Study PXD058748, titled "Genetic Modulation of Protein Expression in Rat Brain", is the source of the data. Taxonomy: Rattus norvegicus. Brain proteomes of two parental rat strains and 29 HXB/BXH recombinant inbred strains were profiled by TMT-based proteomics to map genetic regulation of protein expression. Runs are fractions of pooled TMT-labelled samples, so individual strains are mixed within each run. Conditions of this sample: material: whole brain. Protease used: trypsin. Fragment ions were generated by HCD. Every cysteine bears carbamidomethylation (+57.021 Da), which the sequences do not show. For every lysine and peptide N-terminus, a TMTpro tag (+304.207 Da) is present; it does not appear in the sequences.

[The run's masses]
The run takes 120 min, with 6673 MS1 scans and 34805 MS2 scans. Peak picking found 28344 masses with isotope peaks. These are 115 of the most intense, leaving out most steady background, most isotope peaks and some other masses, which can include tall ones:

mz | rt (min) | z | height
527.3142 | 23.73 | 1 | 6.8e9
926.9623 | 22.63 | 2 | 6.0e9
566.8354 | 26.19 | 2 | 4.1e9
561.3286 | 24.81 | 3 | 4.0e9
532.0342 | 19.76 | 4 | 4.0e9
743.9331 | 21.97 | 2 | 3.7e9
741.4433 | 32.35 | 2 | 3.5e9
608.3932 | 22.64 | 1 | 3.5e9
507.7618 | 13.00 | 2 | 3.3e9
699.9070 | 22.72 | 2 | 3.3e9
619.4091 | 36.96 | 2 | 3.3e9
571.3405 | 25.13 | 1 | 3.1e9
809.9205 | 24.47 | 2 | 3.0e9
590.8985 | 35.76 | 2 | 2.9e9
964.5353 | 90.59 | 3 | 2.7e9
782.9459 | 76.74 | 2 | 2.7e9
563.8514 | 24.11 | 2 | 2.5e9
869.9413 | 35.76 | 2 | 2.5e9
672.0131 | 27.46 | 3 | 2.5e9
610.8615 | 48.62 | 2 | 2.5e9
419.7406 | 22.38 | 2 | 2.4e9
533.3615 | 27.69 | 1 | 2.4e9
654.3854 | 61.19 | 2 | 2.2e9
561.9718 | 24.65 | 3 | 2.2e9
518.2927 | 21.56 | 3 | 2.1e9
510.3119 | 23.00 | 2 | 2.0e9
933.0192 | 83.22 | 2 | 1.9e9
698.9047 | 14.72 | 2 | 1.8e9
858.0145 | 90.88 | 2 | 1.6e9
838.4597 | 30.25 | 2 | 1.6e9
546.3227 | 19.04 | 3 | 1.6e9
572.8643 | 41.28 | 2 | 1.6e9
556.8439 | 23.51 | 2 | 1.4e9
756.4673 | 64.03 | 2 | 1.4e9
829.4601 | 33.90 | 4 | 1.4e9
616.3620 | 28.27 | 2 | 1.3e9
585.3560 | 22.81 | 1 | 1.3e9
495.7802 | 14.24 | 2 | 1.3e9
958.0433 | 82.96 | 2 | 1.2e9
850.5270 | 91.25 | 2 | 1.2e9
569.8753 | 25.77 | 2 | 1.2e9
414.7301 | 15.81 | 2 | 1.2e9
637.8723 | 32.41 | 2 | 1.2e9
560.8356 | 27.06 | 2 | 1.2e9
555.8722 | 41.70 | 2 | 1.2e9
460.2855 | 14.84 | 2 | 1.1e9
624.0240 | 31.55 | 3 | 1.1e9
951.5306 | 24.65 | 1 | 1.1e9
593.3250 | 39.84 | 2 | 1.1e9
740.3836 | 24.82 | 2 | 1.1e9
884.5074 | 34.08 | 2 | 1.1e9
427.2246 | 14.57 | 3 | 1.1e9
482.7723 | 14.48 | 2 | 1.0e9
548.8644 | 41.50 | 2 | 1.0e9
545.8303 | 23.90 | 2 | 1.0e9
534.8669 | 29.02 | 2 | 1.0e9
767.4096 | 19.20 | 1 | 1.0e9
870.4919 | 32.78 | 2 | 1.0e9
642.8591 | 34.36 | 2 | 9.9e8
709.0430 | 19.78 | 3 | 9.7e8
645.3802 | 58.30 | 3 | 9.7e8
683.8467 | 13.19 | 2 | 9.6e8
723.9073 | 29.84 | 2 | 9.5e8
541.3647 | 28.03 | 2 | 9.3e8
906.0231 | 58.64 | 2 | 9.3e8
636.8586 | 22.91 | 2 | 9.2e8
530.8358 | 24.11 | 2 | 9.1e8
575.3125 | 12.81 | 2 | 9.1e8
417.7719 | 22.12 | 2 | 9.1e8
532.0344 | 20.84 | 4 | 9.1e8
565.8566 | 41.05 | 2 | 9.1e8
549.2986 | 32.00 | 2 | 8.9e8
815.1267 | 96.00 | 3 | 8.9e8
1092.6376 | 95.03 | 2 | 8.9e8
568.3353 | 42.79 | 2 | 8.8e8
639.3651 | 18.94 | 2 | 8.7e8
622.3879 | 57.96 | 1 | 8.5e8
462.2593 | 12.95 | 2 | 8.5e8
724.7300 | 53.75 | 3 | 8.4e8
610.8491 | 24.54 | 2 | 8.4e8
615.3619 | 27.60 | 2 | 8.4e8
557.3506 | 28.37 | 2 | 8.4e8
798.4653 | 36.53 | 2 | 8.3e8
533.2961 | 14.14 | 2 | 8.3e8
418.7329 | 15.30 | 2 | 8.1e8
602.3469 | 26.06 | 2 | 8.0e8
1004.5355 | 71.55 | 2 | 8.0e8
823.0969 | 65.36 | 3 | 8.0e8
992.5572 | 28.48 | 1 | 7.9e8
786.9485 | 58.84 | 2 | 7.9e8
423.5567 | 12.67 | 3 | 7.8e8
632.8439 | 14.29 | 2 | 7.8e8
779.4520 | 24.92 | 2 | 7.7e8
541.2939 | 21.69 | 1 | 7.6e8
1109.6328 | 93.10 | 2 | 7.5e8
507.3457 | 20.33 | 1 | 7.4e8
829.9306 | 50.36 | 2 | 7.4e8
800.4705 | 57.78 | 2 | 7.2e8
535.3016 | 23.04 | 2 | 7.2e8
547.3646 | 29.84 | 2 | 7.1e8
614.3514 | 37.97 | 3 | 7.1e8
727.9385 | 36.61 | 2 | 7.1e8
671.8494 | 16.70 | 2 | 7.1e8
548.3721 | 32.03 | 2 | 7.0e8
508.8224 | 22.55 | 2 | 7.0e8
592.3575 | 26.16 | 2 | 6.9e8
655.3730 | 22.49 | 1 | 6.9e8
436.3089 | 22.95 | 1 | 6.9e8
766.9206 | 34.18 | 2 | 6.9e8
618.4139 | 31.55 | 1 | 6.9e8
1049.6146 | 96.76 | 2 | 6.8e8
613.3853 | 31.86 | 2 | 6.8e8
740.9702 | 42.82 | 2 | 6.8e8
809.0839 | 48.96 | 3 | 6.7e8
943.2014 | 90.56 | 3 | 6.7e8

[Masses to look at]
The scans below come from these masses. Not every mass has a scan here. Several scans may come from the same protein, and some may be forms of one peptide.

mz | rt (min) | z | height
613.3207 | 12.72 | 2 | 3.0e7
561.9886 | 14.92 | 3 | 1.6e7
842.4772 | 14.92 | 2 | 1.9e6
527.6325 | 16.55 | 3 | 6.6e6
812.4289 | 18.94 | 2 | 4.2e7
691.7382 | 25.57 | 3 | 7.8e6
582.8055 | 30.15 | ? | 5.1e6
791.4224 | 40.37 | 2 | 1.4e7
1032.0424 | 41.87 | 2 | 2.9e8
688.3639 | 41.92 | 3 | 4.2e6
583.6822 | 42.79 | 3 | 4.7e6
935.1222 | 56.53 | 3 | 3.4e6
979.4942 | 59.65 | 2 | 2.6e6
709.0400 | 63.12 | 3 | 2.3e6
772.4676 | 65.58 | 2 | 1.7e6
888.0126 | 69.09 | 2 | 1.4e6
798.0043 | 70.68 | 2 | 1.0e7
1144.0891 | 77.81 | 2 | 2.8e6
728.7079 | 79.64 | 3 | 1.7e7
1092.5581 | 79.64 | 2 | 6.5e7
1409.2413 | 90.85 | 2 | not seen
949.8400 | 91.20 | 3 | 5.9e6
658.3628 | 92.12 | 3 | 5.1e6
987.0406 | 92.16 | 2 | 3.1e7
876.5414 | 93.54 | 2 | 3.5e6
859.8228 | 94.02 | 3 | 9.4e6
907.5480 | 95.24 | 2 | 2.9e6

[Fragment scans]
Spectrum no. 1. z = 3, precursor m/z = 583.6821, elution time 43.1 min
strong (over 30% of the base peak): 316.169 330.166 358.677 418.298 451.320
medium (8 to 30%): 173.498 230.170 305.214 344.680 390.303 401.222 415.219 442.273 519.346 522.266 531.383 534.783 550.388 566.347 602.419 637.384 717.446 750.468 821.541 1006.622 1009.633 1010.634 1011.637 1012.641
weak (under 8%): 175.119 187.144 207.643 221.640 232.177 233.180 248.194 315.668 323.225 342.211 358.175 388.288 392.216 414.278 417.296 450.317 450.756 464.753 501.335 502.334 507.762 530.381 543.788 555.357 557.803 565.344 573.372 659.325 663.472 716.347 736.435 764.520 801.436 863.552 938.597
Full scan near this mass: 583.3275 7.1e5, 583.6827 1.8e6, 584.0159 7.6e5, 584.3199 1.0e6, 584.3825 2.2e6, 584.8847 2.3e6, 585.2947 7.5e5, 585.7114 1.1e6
What each peak is:
- 451.320: y1 +K
- 550.388: y2 +V
- 663.472: y3 +I
- 764.520: y4 +T
- 821.541: y5 +G
- 522.266: b2 +CG
- 659.325: b3 +H
- 330.166: b3++
- 716.347: b4 +G
- 358.677: b4++
- 415.219: b5++ +I
- 464.753: b6++ +V
- 543.788: b8++ +GT
- 534.783: b8-H2O++
- 305.214: tag ion
Putative peptide: CGHGIVGTIVK, very high
Protein: PDZ and LIM domain protein 4 (Pdlim4, P36202)

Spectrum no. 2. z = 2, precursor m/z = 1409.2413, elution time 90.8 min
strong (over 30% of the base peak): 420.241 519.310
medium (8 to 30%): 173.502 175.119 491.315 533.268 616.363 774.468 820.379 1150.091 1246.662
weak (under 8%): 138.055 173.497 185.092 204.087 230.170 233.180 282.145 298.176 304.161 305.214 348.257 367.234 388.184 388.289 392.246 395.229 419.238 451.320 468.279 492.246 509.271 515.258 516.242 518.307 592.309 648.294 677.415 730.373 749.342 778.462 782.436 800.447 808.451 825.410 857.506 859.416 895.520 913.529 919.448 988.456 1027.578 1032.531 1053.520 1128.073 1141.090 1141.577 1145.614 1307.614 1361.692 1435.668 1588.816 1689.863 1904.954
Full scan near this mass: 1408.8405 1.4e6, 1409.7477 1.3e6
What each peak is:
- 175.119: y1 +R
- 304.161: y2 +E
- 533.268: y4 +QT
- 648.294: y5 +D
- 749.342: y6 +T
- 820.379: y7 +A
- 919.448: y8 +V
- 1032.531: y9 +L
- 1145.614: y10 +L
- 1246.662: y11 +T
- 1361.692: y12 +D
- 1588.816: y14 +NI
- 1689.863: y15 +T
- 1904.954: y17 +NT
- 1150.091: y21++
- 420.241: b1 +D
- 519.310: b2 +V
- 616.363: b3 +P
- 800.447: b5 +PS
- 913.529: b6 +I
- 1027.578: b7 +N
- 388.184: y3-NH3
- 515.258: y4-H2O
- 516.242: y4-NH3
- 1141.090: y21-H2O++
- 1141.577: y21-NH3++
- 782.436: b5-H2O
- 895.520: b6-H2O
- 392.246: a1
- 491.315: a2
- 185.092: int(PS)
- 282.145: int(PPS)
- 298.176: int(PSI)
- 395.229: int(PPSI)
- 509.271: int(PPSIN)
- 305.214: tag ion
Putative peptide: DVPPSINTTNIDTLLVATDQTER, very high
Protein: CCR4-NOT transcription complex, subunit 1 (Cnot1, G3V7M0)

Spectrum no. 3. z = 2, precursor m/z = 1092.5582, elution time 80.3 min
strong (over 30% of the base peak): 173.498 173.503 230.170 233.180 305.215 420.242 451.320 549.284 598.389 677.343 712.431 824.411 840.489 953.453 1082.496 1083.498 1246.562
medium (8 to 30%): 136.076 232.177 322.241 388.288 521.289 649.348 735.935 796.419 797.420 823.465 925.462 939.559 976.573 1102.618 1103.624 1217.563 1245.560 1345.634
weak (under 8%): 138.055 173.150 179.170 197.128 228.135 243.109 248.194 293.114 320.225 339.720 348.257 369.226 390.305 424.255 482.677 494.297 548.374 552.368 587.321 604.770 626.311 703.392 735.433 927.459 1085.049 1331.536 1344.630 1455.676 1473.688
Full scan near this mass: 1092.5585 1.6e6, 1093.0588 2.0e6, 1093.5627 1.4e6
What each peak is:
- 451.320: y1 +K
- 598.389: y2 +F
- 712.431: y3 +N
- 840.489: y4 +Q
- 939.559: y5 +V
- 1102.618: y6 +Y
- 420.242: b1 +D
- 549.284: b2 +E
- 677.343: b3 +Q
- 824.411: b4 +F
- 953.453: b5 +E
- 1082.496: b6 +E
- 1245.560: b7 +Y
- 1344.630: b8 +V
- 823.465: y4-NH3
- 521.289: a2
- 649.348: a3
- 796.419: a4
- 925.462: a5
- 1217.563: a7
- 228.135: int(VQ)
- 243.109: int(QN)
- 293.114: int(EY)
- 136.076: Imm-Y
- 305.215: tag ion
- 1083.498: b6 M+1
- 1103.624: y6 M+1
- 1246.562: b7 M+1
Putative peptide: DEQFEEYVQNFK, very high
Protein: Amphiphysin (Amph, O08838)

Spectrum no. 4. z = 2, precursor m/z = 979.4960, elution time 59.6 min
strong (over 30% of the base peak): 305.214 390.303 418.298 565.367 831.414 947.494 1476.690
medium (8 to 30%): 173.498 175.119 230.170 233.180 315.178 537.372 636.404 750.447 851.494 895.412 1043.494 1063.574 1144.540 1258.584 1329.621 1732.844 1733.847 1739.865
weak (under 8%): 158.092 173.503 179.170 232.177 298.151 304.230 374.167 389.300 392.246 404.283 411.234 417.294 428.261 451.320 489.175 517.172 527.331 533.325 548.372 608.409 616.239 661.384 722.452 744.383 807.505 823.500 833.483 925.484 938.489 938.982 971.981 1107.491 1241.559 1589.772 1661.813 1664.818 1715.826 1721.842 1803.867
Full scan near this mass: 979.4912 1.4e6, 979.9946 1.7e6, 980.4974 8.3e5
What each peak is:
- 175.119: y1 +R
- 895.412: y8
- 1107.491: y10 +PD
- 418.298: b1 +I
- 565.367: b2 +F
- 636.404: b3 +A
- 750.447: b4 +N
- 851.494: b5 +T
- 1063.574: b7 +PD
- 158.092: y1-NH3
- 315.178: y3-CH4SO
- 428.261: y4-CH4SO
- 527.331: y5-CH4SO
- 744.383: y7-CH4SO
- 831.414: y8-CH4SO
- 1043.494: y10-CH4SO
- 1144.540: y11-CH4SO
- 1258.584: y12-CH4SO
- 1329.621: y13-CH4SO
- 1476.690: y14-CH4SO
- 833.483: b5-H2O
- 390.303: a1
- 537.372: a2
- 608.409: a3
- 722.452: a4
- 823.500: a5
- 947.494: parent-CH4SO++
- 517.172: int(PDSGC)
- 616.239: int(PDSGCV)
- 305.214: tag ion
Putative peptide: IFANTPDSGCVLGM(ox)R, very high
Protein: ATP-dependent 6-phosphofructokinase, muscle type (Pfkm, P47858)

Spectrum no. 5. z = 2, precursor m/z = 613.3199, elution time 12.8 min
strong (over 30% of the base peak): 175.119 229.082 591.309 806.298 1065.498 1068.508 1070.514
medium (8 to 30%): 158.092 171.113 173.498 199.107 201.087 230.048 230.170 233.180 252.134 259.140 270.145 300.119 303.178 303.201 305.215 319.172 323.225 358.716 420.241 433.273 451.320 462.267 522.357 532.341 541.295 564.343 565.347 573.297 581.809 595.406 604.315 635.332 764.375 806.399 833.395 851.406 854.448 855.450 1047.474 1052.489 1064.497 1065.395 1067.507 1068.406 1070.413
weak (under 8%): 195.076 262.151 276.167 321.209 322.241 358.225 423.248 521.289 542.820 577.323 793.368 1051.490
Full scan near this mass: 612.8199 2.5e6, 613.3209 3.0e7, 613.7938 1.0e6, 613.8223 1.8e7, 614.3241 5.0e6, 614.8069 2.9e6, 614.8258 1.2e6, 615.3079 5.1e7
What each peak is:
- 175.119: y1 +R
- 276.167: y2 +T
- 462.267: y4 +SV
- 591.309: y5 +E
- 793.368: y7 +SD
- 433.273: b1 +Q
- 635.332: b3 +SD
- 764.375: b4 +E
- 851.406: b5 +S
- 158.092: y1-NH3
- 259.140: y2-NH3
- 573.297: y5-H2O
- 833.395: b5-H2O
- 604.315: parent-H2O++
- 305.215: tag ion
Putative peptide: QSDESVTR, very high
Protein: BTB/POZ domain-containing protein 8 (Btbd8, D4A0X3)

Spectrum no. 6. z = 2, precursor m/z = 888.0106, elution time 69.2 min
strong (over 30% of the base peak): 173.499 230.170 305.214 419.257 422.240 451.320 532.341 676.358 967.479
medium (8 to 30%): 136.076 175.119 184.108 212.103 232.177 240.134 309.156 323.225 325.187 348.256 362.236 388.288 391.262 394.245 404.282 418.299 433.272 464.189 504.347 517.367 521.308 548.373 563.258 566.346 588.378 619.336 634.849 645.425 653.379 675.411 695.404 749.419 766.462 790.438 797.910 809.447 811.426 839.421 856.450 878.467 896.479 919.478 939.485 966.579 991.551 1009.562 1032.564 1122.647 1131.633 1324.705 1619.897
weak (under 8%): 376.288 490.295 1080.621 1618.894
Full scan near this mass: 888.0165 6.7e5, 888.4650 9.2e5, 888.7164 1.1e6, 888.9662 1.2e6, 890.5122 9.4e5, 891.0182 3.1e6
What each peak is:
- 451.320: y1 +K
- 566.346: y2 +D
- 653.379: y3 +S
- 766.462: y4 +L
- 966.579: y6 +SI
- 1080.621: y7 +N
- 419.257: b1 +N
- 532.341: b2 +L
- 695.404: b3 +Y
- 809.447: b4 +N
- 896.479: b5 +S
- 1009.562: b6 +I
- 1122.647: b7 +L
- 1324.705: b9 +SD
- 878.467: b5-H2O
- 991.551: b6-H2O
- 391.262: a1
- 504.347: a2
- 136.076: Imm-Y
- 305.214: tag ion
Putative peptide: NLYNSILSDK, very high
Protein: Nipped-B protein (Nipbl, A0A0G2K0J4)

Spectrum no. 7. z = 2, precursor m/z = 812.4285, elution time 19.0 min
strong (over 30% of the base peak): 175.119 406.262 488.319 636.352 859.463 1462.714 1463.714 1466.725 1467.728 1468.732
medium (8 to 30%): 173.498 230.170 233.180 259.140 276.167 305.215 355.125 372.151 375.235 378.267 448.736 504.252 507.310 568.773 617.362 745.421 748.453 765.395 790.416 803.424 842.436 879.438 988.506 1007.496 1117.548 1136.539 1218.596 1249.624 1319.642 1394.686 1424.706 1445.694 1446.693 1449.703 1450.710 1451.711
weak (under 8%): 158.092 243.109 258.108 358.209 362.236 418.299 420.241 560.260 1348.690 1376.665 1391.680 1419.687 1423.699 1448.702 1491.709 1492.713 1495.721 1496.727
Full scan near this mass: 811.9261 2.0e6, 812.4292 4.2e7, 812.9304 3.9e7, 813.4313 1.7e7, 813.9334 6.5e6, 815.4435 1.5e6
What each peak is:
- 175.119: y1 +R
- 276.167: y2 +T
- 375.235: y3 +V
- 488.319: y4 +L
- 617.362: y5 +E
- 745.421: y6 +Q
- 859.463: y7 +N
- 988.506: y8 +E
- 1117.548: y9 +E
- 1218.596: y10 +T
- 406.262: b1 +T
- 507.310: b2 +T
- 636.352: b3 +E
- 765.395: b4 +E
- 879.438: b5 +N
- 1007.496: b6 +Q
- 1136.539: b7 +E
- 1249.624: b8 +L
- 1348.690: b9 +V
- 158.092: y1-NH3
- 259.140: y2-NH3
- 358.209: y3-NH3
- 842.436: y7-NH3
- 378.267: a1
- 803.424: parent-H2O++
- 372.151: int(ENQ)
- 305.215: tag ion
Putative peptide: TTEENQELVTR, very high
Protein: Autophagy-related protein 16-1 (Atg16l1, A0A0G2K9U6)

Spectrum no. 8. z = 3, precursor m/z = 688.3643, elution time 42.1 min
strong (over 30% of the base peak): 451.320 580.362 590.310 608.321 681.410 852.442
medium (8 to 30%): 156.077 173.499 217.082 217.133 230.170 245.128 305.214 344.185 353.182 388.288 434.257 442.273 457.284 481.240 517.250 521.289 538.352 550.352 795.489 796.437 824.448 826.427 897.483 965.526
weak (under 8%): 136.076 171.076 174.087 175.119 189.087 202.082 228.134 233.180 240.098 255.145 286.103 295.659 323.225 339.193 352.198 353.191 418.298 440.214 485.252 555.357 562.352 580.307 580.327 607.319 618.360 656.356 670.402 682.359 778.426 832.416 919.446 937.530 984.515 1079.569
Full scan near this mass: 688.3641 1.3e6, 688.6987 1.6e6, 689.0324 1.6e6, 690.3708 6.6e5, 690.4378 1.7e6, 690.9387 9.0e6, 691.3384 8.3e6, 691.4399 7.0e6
What each peak is:
- 451.320: y1 +K
- 580.362: y2 +E
- 681.410: y3 +T
- 796.437: y4 +D
- 897.483: y5 +T
- 984.515: y6 +S
- 434.257: b1 +E
- 521.289: b2 +S
- 608.321: b3 +S
- 852.442: b5 +PF
- 965.526: b6 +I
- 1079.569: b7 +N
- 562.352: y2-H2O
- 778.426: y4-H2O
- 590.310: b3-H2O
- 580.327: a3
- 824.448: a5
- 937.530: a6
- 682.359: parent-H2O+++
- 171.076: int(ST-H2O)
- 174.087: int(NS-CO)
- 189.087: int(ST)
- 202.082: int(NS)
- 217.082: int(TD)
- 217.133: int(PF-CO)
- 228.134: int(IN)
- 245.128: int(PF)
- 305.214: tag ion
Putative peptide: ESSPFINSTDTEK, very high
Protein: Solute carrier family 12 member 5 (Slc12a5, Q63633)

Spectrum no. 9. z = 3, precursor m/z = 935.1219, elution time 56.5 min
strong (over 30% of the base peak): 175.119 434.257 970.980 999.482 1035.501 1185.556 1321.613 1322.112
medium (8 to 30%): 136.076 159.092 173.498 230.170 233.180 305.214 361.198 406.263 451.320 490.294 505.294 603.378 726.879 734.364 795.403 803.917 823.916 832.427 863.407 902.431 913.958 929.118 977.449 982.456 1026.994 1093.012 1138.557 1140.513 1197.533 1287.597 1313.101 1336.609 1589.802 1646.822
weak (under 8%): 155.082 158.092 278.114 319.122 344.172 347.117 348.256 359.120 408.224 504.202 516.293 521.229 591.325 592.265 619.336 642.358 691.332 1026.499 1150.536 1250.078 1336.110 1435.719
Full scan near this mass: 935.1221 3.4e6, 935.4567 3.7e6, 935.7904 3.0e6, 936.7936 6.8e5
What each peak is:
- 175.119: y1 +R
- 361.198: y2 +W
- 521.229: y3 +C
- 592.265: y4 +A
- 691.332: y5 +V
- 902.431: y7 +PN
- 999.482: y8 +P
- 726.879: y12++
- 803.917: y14++ +PG
- 832.427: y15++ +G
- 913.958: y16++ +Y
- 970.980: y17++ +N
- 1035.501: y18++ +E
- 1093.012: y19++ +D
- 1185.556: y21++ +AN
- 434.257: b1 +E
- 505.294: b2 +A
- 619.336: b3 +N
- 734.364: b4 +D
- 863.407: b5 +E
- 977.449: b6 +N
- 1140.513: b7 +Y
- 1197.533: b8 +G
- 158.092: y1-NH3
- 344.172: y2-NH3
- 504.202: y3-NH3
- 982.456: y8-NH3
- 1138.557: y9-NH3
- 1435.719: y12-NH3
- 1589.802: y14-NH3
- 795.403: y14-NH3++
- 1646.822: y15-NH3
- 823.916: y15-NH3++
- 1026.499: y18-H2O++
- 1026.994: y18-NH3++
- 406.263: a1
- 929.118: parent-H2O+++
- 155.082: int(GP)
- 278.114: int(NY)
- 319.122: int(CW-CO)
- 347.117: int(CW)
- 359.120: int(NDE)
- 408.224: int(PPNV)
- 136.076: Imm-Y
- 159.092: Imm-W
- 305.214: tag ion
Putative peptide: EANDENYGPGPSLRPPNVACWR, very high
Protein: Proline-rich coiled-coil 2C (Prrc2c, A0ABK0LXS5)

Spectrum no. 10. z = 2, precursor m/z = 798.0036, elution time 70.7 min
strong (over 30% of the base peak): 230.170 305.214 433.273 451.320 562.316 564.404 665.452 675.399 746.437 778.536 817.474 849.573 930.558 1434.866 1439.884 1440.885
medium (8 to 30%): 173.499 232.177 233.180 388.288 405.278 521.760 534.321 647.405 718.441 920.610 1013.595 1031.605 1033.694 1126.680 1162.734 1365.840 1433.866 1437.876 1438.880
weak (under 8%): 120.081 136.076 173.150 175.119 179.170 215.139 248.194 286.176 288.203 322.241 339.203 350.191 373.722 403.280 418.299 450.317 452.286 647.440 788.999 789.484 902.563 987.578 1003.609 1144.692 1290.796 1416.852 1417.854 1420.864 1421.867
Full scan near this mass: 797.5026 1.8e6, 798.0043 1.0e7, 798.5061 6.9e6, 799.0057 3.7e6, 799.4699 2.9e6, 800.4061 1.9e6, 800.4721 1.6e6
What each peak is:
- 451.320: y1 +K
- 564.404: y2 +L
- 665.452: y3 +T
- 778.536: y4 +L
- 849.573: y5 +A
- 920.610: y6 +A
- 1033.694: y7 +L
- 1162.734: y8 +E
- 433.273: b1 +Q
- 562.316: b2 +E
- 675.399: b3 +L
- 746.437: b4 +A
- 817.474: b5 +A
- 930.558: b6 +L
- 1031.605: b7 +T
- 1144.692: b8 +L
- 647.440: y3-H2O
- 1013.595: b7-H2O
- 1126.680: b8-H2O
- 405.278: a1
- 534.321: a2
- 647.405: a3
- 718.441: a4
- 902.563: a6
- 1003.609: a7
- 788.999: parent-H2O++
- 789.484: parent-NH3++
- 215.139: int(LT)
- 286.176: int(ALT)
- 305.214: tag ion
Putative peptide: QELAALTLK, very high
Protein: Similar to SUN2 (Predicted), isoform CRA_a (Sun2, A6HST7)

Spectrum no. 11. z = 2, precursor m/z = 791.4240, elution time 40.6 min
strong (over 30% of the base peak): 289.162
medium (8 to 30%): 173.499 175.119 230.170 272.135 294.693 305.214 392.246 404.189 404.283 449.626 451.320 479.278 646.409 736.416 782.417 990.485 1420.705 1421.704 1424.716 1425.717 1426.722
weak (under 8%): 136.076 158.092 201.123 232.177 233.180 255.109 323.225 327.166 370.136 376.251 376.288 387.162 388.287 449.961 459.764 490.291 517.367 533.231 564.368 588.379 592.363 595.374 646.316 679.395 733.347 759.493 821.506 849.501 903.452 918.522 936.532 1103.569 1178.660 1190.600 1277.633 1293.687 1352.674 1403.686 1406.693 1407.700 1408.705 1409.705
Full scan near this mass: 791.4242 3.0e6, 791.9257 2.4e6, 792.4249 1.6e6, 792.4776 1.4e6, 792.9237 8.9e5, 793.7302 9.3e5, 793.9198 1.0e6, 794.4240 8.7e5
What each peak is:
- 175.119: y1 +R
- 289.162: y2 +N
- 404.189: y3 +D
- 533.231: y4 +E
- 646.316: y5 +L
- 733.347: y6 +S
- 903.452: y8 +GI
- 990.485: y9 +S
- 1103.569: y10 +I
- 1190.600: y11 +S
- 392.246: b1 +S
- 479.278: b2 +S
- 592.363: b3 +I
- 679.395: b4 +S
- 736.416: b5 +G
- 849.501: b6 +I
- 936.532: b7 +S
- 1178.660: b9 +LE
- 1293.687: b10 +D
- 158.092: y1-NH3
- 272.135: y2-NH3
- 387.162: y3-NH3
- 918.522: b7-H2O
- 564.368: a3
- 821.506: a6
- 782.417: parent-H2O++
- 201.123: int(SI)
- 305.214: tag ion
Putative peptide: SSISGISLEDNR, very high
Protein: PDZ and LIM domain protein 4 (Pdlim4, P36202)

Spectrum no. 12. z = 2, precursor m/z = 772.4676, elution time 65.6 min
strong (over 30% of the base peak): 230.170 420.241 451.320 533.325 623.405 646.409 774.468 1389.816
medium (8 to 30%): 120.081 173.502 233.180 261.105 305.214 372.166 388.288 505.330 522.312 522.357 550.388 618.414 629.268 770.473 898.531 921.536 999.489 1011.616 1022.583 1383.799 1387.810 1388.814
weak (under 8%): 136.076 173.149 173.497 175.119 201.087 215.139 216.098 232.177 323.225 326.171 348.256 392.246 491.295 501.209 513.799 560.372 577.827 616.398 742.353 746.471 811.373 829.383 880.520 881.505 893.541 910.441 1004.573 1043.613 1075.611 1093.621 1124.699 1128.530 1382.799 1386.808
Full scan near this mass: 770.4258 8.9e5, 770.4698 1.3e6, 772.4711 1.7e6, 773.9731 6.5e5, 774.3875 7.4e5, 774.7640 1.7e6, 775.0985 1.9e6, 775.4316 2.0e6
What each peak is:
- 451.320: y1 +K
- 522.357: y2 +A
- 623.405: y3 +T
- 770.473: y4 +F
- 898.531: y5 +Q
- 1011.616: y6 +I
- 1124.699: y7 +I
- 420.241: b1 +D
- 533.325: b2 +I
- 646.409: b3 +I
- 774.468: b4 +Q
- 921.536: b5 +F
- 1022.583: b6 +T
- 1093.621: b7 +A
- 880.520: y5-H2O
- 881.505: y5-NH3
- 1004.573: b6-H2O
- 1075.611: b7-H2O
- 392.246: a1
- 505.330: a2
- 618.414: a3
- 746.471: a4
- 893.541: a5
- 120.081: Imm-F
- 305.214: tag ion
Putative peptide: DIIQFTAK, very high
Protein: Molybdopterin synthase catalytic subunit (Mocs2, Q6AY59)

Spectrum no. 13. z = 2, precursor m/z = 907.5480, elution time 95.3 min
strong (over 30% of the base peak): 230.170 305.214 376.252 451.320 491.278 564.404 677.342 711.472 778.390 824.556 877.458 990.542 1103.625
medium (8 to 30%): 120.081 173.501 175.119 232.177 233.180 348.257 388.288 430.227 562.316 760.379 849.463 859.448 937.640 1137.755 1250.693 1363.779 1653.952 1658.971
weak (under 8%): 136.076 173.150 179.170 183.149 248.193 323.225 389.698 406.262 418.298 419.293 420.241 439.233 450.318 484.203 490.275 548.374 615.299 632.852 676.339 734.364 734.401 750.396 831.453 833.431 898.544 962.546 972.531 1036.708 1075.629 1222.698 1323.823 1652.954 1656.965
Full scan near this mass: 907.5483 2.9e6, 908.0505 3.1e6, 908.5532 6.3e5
What each peak is:
- 451.320: y1 +K
- 564.404: y2 +L
- 711.472: y3 +F
- 824.556: y4 +L
- 937.640: y5 +L
- 1036.708: y6 +V
- 1137.755: y7 +T
- 1323.823: y9 +AD
- 376.252: b1 +A
- 491.278: b2 +D
- 562.316: b3 +A
- 677.342: b4 +D
- 778.390: b5 +T
- 877.458: b6 +V
- 990.542: b7 +L
- 1103.625: b8 +L
- 1250.693: b9 +F
- 1363.779: b10 +L
- 760.379: b5-H2O
- 859.448: b6-H2O
- 972.531: b7-H2O
- 348.257: a1
- 750.396: a5
- 849.463: a6
- 962.546: a7
- 1075.629: a8
- 1222.698: a9
- 898.544: parent-H2O++
- 120.081: Imm-F
- 305.214: tag ion
Putative peptide: ADADTVLLFLK, very high
Protein: Sacsin (Sacs, D4A1D3)

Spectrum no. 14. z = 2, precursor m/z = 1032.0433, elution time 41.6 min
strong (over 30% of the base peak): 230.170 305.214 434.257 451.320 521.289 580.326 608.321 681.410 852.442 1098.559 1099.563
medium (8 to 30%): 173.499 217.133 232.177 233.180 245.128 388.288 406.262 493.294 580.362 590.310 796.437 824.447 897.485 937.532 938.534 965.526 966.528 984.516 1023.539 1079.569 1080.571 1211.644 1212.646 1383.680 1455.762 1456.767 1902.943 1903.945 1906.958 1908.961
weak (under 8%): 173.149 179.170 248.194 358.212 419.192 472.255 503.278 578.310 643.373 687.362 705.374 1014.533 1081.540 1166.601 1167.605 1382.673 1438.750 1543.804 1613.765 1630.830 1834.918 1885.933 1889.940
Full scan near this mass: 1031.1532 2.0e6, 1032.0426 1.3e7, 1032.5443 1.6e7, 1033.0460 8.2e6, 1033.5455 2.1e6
Same neutral mass as scan 8, at another charge. Shared peaks include that scan's b6, b7, y1, y2, y3, y4, y5 and y6.
What each peak is:
- 451.320: y1 +K
- 580.362: y2 +E
- 681.410: y3 +T
- 796.437: y4 +D
- 897.485: y5 +T
- 984.516: y6 +S
- 1098.559: y7 +N
- 1211.644: y8 +I
- 1455.762: y10 +PF
- 434.257: b1 +E
- 521.289: b2 +S
- 608.321: b3 +S
- 705.374: b4 +P
- 852.442: b5 +F
- 965.526: b6 +I
- 1079.569: b7 +N
- 1166.601: b8 +S
- 1382.673: b10 +TD
- 1081.540: y7-NH3
- 1438.750: y10-NH3
- 503.278: b2-H2O
- 590.310: b3-H2O
- 687.362: b4-H2O
- 406.262: a1
- 493.294: a2
- 580.326: a3
- 824.447: a5
- 937.532: a6
- 1023.539: parent-NH3++
- 217.133: int(PF-CO)
- 245.128: int(PF)
- 358.212: int(PFI)
- 419.192: int(SSPF)
- 472.255: int(PFIN)
- 305.214: tag ion
- 938.534: a6 M+1
- 966.528: b6 M+1
- 1099.563: y7 M+1
- 1167.605: b8 M+1
- 1212.646: y8 M+1
Putative peptide: ESSPFINSTDTEK, very high
Protein: Solute carrier family 12 member 5 (Slc12a5, Q63633)

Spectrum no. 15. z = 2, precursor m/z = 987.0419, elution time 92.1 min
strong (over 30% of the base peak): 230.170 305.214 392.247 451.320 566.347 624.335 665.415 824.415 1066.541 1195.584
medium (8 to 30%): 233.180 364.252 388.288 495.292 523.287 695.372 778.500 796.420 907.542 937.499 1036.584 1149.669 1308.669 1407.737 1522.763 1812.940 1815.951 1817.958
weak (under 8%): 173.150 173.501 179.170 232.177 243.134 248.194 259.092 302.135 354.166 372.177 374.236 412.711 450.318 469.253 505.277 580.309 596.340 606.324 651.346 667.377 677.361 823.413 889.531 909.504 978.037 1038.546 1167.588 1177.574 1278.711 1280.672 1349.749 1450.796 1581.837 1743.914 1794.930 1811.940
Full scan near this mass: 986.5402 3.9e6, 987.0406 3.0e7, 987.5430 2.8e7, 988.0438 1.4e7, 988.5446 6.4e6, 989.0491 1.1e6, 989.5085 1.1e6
What each peak is:
- 451.320: y1 +K
- 566.347: y2 +D
- 665.415: y3 +V
- 778.500: y4 +L
- 907.542: y5 +E
- 1036.584: y6 +E
- 1149.669: y7 +L
- 1278.711: y8 +E
- 1349.749: y9 +A
- 1450.796: y10 +T
- 1581.837: y11 +M
- 392.247: b1 +S
- 523.287: b2 +M
- 624.335: b3 +T
- 695.372: b4 +A
- 824.415: b5 +E
- 937.499: b6 +L
- 1066.541: b7 +E
- 1195.584: b8 +E
- 1308.669: b9 +L
- 1407.737: b10 +V
- 1522.763: b11 +D
- 889.531: y5-H2O
- 505.277: b2-H2O
- 606.324: b3-H2O
- 677.361: b4-H2O
- 1177.574: b8-H2O
- 364.252: a1
- 495.292: a2
- 596.340: a3
- 667.377: a4
- 796.420: a5
- 909.504: a6
- 1038.546: a7
- 1167.588: a8
- 1280.672: a9
- 978.037: parent-H2O++
- 243.134: int(EL)
- 259.092: int(EE)
- 302.135: int(TAE)
- 354.166: int(ELE-H2O)
- 372.177: int(ELE)
- 305.214: tag ion
Putative peptide: SMTAELEELVDK, very high
Protein: a variant or close relative of SH3 and multiple ankyrin repeat domains protein 2 (Shank2, Q9QX74)

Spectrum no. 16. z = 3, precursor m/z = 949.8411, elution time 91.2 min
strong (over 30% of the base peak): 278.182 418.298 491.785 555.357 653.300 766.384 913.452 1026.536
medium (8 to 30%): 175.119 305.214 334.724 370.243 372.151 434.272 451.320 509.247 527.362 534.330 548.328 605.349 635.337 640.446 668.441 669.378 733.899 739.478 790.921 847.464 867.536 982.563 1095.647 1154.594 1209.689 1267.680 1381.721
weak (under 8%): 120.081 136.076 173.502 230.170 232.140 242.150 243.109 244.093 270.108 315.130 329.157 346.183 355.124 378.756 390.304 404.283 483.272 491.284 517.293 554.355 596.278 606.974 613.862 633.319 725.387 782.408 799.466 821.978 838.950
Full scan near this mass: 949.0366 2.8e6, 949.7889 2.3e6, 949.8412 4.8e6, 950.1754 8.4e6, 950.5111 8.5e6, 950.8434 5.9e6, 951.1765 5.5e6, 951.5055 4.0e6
What each peak is:
- 175.119: y1 +R
- 232.140: y2 +G
- 346.183: y3 +N
- 509.247: y4 +Y
- 596.278: y5 +S
- 653.300: y6 +G
- 766.384: y7 +L
- 913.452: y8 +F
- 1026.536: y9 +L
- 1154.594: y10 +Q
- 1267.680: y11 +L
- 1381.721: y12 +N
- 418.298: b1 +L
- 555.357: b2 +H
- 278.182: b2++
- 668.441: b3 +I
- 334.724: b3++
- 739.478: b4 +A
- 370.243: b4++
- 867.536: b5 +Q
- 434.272: b5++
- 982.563: b6 +D
- 491.785: b6++
- 1095.647: b7 +I
- 548.328: b7++
- 1209.689: b8 +N
- 605.349: b8++
- 669.378: b9++ +Q
- 733.899: b10++ +E
- 790.921: b11++ +N
- 847.464: b12++ +L
- 329.157: y3-NH3
- 483.272: b6-NH3++
- 725.387: b10-NH3++
- 782.408: b11-NH3++
- 838.950: b12-NH3++
- 390.304: a1
- 527.362: a2
- 640.446: a3
- 242.150: int(LQ)
- 243.109: int(NQ)
- 244.093: int(QD)
- 315.130: int(AQD)
- 372.151: int(NQE)
- 120.081: Imm-F
- 136.076: Imm-Y
- 305.214: tag ion
Putative peptide: LHIAQDINQENLQLFLGSYNGR, very high
Protein: Protein NDRG3 (Ndrg3, Q6AYR2)

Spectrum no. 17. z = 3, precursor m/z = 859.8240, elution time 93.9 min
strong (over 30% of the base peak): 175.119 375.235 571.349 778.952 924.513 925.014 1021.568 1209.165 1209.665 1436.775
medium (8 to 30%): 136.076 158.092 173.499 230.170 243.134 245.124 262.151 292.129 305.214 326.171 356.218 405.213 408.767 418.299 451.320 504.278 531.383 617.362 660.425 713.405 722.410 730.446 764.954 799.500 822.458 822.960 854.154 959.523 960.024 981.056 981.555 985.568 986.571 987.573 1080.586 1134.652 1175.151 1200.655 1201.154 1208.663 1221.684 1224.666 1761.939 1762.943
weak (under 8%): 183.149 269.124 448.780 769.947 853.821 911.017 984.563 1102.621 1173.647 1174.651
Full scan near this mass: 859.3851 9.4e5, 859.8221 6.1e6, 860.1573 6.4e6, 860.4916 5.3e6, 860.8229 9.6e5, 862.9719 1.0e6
What each peak is:
- 175.119: y1 +R
- 262.151: y2 +S
- 375.235: y3 +I
- 504.278: y4 +E
- 617.362: y5 +I
- 730.446: y6 +L
- 1021.568: y8 +YQ
- 1134.652: y9 +I
- 1221.684: y10 +S
- 1436.775: y12 +SQ
- 1761.939: y15 +PLD
- 959.523: y16++ +R
- 1080.586: y18++ +LE
- 418.299: b1 +L
- 531.383: b2 +L
- 660.425: b3 +E
- 408.767: b4++ +R
- 571.349: b7++ +PLD
- 722.410: b10++ +SQS
- 778.952: b11++ +I
- 924.513: b13++ +YQ
- 981.056: b14++ +L
- 158.092: y1-NH3
- 245.124: y2-NH3
- 799.500: b4-NH3
- 448.780: b5-NH3++
- 769.947: b11-H2O++
- 853.821: parent-H2O+++
- 854.154: parent-NH3+++
- 243.134: int(LE)
- 292.129: int(YQ)
- 326.171: int(PLD)
- 356.218: int(LIE)
- 405.213: int(IYQ)
- 136.076: Imm-Y
- 305.214: tag ion
- 925.014: b13++ M+1
- 960.024: y16++ M+1
- 1762.943: y15 M+1
Putative peptide: LLERPLDSQSIYQLIEISR, very high
Protein: Secretogranin-2 (Scg2, P10362)

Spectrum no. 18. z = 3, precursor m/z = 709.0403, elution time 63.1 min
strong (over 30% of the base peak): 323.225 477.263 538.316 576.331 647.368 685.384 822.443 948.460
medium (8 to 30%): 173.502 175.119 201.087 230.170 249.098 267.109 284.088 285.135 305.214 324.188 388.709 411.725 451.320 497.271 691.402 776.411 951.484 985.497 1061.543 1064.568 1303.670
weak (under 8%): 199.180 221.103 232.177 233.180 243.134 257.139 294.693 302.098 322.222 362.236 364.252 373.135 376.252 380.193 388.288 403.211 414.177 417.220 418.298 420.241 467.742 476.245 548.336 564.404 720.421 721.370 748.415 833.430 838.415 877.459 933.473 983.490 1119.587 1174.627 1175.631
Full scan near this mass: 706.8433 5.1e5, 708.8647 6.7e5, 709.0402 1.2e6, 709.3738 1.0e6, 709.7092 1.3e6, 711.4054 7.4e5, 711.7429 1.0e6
What each peak is:
- 451.320: y1 +K
- 685.384: y3 +SM(ox)
- 822.443: y4 +H
- 411.725: y4++
- 951.484: y5 +E
- 476.245: y5++
- 418.298: b1 +L
- 1174.627: b7
- 1303.670: b8 +E
- 403.211: y4-NH3++
- 933.473: y5-H2O
- 305.214: tag ion
- 1175.631: b7 M+1
Putative peptide: LEEVNEREHSM(ox)K, high
Protein: Transient receptor potential cation channel subfamily M member 3 (Trpm3, A0A8I6ALW5)

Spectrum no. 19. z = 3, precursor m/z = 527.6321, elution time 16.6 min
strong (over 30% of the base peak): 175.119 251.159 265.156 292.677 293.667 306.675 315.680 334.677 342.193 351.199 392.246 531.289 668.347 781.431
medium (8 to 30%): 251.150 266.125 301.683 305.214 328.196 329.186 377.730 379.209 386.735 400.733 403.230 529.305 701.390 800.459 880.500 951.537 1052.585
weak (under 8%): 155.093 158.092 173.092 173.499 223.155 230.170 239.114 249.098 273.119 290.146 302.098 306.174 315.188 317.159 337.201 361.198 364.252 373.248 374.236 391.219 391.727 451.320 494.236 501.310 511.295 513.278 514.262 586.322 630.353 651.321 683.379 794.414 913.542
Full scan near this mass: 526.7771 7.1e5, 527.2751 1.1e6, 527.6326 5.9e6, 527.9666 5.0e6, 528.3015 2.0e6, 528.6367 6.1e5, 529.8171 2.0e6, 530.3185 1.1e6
What each peak is:
- 175.119: y1 +R
- 290.146: y2 +D
- 403.230: y3 +L
- 531.289: y4 +Q
- 668.347: y5 +H
- 334.677: y5++
- 781.431: y6 +I
- 391.219: y6++
- 880.500: y7 +V
- 951.537: y8 +A
- 1052.585: y9 +T
- 392.246: b1 +S
- 529.305: b2 +H
- 265.156: b2++
- 630.353: b3 +T
- 315.680: b3++
- 701.390: b4 +A
- 351.199: b4++
- 800.459: b5 +V
- 400.733: b5++
- 913.542: b6 +I
- 158.092: y1-NH3
- 273.119: y2-NH3
- 513.278: y4-H2O
- 514.262: y4-NH3
- 651.321: y5-NH3
- 586.322: y10-H2O++
- 511.295: b2-H2O
- 306.675: b3-H2O++
- 683.379: b4-H2O
- 342.193: b4-H2O++
- 391.727: b5-H2O++
- 364.252: a1
- 501.310: a2
- 173.092: int(TA)
- 223.155: int(IH-CO)
- 239.114: int(HT)
- 251.150: int(IH)
- 266.125: int(HQ)
- 379.209: int(IHQ)
- 494.236: int(HQLD)
- 305.214: tag ion
Putative peptide: SHTAVIHQLDR, very high
Protein: LETM1 domain containing 1 (Letmd1, B0K026)

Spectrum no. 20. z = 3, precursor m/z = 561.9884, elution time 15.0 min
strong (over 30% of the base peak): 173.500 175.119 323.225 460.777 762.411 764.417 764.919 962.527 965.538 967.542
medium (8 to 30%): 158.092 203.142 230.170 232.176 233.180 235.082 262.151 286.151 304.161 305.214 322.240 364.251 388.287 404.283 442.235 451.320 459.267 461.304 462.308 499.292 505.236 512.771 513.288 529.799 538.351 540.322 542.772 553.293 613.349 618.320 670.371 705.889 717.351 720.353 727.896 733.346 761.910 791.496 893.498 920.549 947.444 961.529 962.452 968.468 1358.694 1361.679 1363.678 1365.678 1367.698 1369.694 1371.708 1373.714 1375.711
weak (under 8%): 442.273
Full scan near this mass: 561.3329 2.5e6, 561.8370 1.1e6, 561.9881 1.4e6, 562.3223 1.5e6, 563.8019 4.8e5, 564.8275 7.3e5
What each peak is:
- 175.119: y1 +R
- 459.267: y4 +NAV
- 717.351: y6 +EE
- 947.444: y8 +TE
- 613.349: b5++
- 670.371: b6++ +N
- 705.889: b7++ +A
- 158.092: y1-NH3
- 305.214: tag ion
Putative peptide: KTEEENAVR, very high
Protein: Microtubule-associated protein 9 (Map9, D3ZAG3)

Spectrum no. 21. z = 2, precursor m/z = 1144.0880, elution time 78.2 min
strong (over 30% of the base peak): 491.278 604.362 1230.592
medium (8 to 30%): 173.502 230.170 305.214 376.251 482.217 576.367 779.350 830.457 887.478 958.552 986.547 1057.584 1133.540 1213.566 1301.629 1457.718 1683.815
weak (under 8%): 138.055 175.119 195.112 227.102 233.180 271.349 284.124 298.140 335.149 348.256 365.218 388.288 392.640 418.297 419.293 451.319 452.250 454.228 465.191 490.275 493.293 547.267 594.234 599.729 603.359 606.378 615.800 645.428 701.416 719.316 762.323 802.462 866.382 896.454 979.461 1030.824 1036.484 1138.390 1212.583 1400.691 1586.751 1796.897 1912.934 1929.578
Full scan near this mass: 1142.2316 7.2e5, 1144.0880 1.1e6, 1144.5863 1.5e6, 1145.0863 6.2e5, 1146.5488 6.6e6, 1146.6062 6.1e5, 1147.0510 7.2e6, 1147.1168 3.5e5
What each peak is:
- 175.119: y1 +R
- 335.149: y2 +C
- 482.217: y3 +F
- 779.350: y6 +PAE
- 866.382: y7 +S
- 979.461: y8 +L
- 1036.484: y9 +G
- 1133.540: y10 +P
- 1230.592: y11 +P
- 615.800: y11++
- 1301.629: y12 +A
- 1400.691: y13 +V
- 1457.718: y14 +G
- 1586.751: y15 +E
- 1683.815: y16 +P
- 1796.897: y17 +L
- 376.251: b1 +A
- 491.278: b2 +D
- 604.362: b3 +L
- 701.416: b4 +P
- 830.457: b5 +E
- 887.478: b6 +G
- 986.547: b7 +V
- 1057.584: b8 +A
- 465.191: y3-NH3
- 594.234: y4-NH3
- 762.323: y6-NH3
- 1212.583: y11-H2O
- 1213.566: y11-NH3
- 348.256: a1
- 576.367: a3
- 802.462: a5
- 958.552: a7
- 195.112: int(PP)
- 227.102: int(PE)
- 284.124: int(PEG)
- 298.140: int(PAE)
- 365.218: int(VAPP)
- 452.250: int(PPGLS)
- 454.228: int(PEGVA)
- 305.214: tag ion
Putative peptide: ADLPEGVAPPGLSPAEFCR, very high
Protein: Mitochondrial Rho GTPase 2 (Rhot2, Q7TSA0)

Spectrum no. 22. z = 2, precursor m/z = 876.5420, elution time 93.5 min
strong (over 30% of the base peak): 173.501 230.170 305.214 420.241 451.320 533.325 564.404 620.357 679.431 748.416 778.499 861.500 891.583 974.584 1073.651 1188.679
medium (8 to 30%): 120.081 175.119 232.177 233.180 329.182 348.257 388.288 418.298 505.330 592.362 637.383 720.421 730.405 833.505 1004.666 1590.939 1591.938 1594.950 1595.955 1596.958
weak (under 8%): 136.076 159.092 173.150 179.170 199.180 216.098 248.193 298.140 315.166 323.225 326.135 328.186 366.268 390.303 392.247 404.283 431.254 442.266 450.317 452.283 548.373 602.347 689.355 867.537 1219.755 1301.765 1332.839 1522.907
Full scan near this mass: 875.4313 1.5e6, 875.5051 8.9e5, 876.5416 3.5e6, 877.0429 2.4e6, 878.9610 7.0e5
What each peak is:
- 451.320: y1 +K
- 564.404: y2 +I
- 679.431: y3 +D
- 778.499: y4 +V
- 891.583: y5 +L
- 1004.666: y6 +I
- 1219.755: y8 +SQ
- 1332.839: y9 +L
- 420.241: b1 +D
- 533.325: b2 +L
- 620.357: b3 +S
- 748.416: b4 +Q
- 861.500: b5 +I
- 974.584: b6 +L
- 1073.651: b7 +V
- 1188.679: b8 +D
- 1301.765: b9 +I
- 602.347: b3-H2O
- 730.405: b4-H2O
- 392.247: a1
- 505.330: a2
- 592.362: a3
- 720.421: a4
- 833.505: a5
- 867.537: parent-H2O++
- 216.098: int(SQ)
- 328.186: int(LVD)
- 329.182: int(LSQ)
- 442.266: int(LSQI)
- 305.214: tag ion
Putative peptide: DLSQILVDIK, very high
Protein: Enhancer of polycomb homolog (Epc1, A0A8I6GEL3)

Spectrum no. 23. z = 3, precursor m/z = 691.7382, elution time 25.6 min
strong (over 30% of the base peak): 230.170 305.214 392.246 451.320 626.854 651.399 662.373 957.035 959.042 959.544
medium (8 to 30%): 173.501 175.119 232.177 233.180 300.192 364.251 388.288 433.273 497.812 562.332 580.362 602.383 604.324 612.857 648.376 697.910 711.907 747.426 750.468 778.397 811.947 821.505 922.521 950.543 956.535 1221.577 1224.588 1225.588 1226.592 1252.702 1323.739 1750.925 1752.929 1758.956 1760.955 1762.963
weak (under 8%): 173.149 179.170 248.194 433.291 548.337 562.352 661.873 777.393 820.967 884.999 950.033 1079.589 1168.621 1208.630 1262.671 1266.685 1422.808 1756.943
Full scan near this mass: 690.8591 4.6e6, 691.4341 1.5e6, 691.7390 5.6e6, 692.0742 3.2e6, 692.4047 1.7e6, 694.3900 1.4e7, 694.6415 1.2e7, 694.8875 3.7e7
What each peak is:
- 451.320: y1 +K
- 580.362: y2 +E
- 651.399: y3 +A
- 750.468: y4 +V
- 821.505: y5 +A
- 950.543: y6 +E
- 1079.589: y7 +E
- 1208.630: y8 +E
- 820.967: y9++ +K
- 433.273: b1 +Q
- 433.291: b2++ +K
- 497.812: b3++ +E
- 562.332: b4++ +E
- 1252.702: b5 +E
- 626.854: b5++
- 1323.739: b6 +A
- 662.373: b6++
- 1422.808: b7 +V
- 711.907: b7++
- 747.426: b8++ +A
- 811.947: b9++ +E
- 562.352: y2-H2O
- 305.214: tag ion
Putative peptide: QKEEEAVAEK, very high
Protein: Microtubule-associated protein 9 (Map9, D3ZAG3)

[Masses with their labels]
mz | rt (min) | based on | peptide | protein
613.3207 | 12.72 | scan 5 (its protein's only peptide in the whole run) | QSDESVTR | Btbd8 (rests on one peptide)
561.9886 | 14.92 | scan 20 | KTEEENAVR | Map9
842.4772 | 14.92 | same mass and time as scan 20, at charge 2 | KTEEENAVR | Map9
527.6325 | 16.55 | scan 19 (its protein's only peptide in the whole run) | SHTAVIHQLDR | Letmd1 (rests on one peptide)
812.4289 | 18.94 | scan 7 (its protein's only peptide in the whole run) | TTEENQELVTR | Atg16l1 (rests on one peptide)
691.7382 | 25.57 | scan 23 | QKEEEAVAEK | Map9
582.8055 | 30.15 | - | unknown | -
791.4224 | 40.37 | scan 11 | SSISGISLEDNR | Pdlim4
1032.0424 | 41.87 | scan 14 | ESSPFINSTDTEK | Slc12a5
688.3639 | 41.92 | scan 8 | ESSPFINSTDTEK | Slc12a5
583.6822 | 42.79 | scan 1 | CGHGIVGTIVK | Pdlim4
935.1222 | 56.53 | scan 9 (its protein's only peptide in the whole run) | EANDENYGPGPSLRPPNVACWR | Prrc2c (rests on one peptide)
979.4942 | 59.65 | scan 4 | IFANTPDSGCVLGM(ox)R | Pfkm
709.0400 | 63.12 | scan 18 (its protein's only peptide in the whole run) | LEEVNEREHSM(ox)K | Trpm3 (rests on one peptide)
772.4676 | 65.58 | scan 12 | DIIQFTAK | Mocs2
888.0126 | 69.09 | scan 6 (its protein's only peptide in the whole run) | NLYNSILSDK | Nipbl (rests on one peptide)
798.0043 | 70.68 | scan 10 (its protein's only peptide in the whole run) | QELAALTLK | Sun2 (rests on one peptide)
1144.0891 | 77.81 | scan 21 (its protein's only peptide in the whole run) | ADLPEGVAPPGLSPAEFCR | Rhot2 (rests on one peptide)
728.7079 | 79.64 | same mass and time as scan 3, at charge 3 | DEQFEEYVQNFK | Amph
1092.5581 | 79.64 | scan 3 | DEQFEEYVQNFK | Amph
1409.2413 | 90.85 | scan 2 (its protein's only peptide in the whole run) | DVPPSINTTNIDTLLVATDQTER | Cnot1 (rests on one peptide)
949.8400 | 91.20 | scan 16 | LHIAQDINQENLQLFLGSYNGR | Ndrg3
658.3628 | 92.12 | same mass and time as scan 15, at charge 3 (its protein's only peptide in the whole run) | SMTAELEELVDK | a variant or close relative of Shank2 (rests on one peptide)
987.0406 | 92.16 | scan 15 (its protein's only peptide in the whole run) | SMTAELEELVDK | a variant or close relative of Shank2 (rests on one peptide)
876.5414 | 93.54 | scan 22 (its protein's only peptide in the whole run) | DLSQILVDIK | Epc1 (rests on one peptide)
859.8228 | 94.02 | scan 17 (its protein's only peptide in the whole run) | LLERPLDSQSIYQLIEISR | Scg2 (rests on one peptide)
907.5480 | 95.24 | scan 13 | ADADTVLLFLK | Sacs

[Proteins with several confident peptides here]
- Scans 1 and 11: 2 peptides of PDZ and LIM domain protein 4 (Pdlim4, P36202). These scans cover residues 118-129 and 258-268 of its 330 residues.
- Scans 20 and 23: 2 peptides of Microtubule-associated protein 9 (Map9, D3ZAG3). These scans cover residues 499-507 and 542-551 of its 646 residues.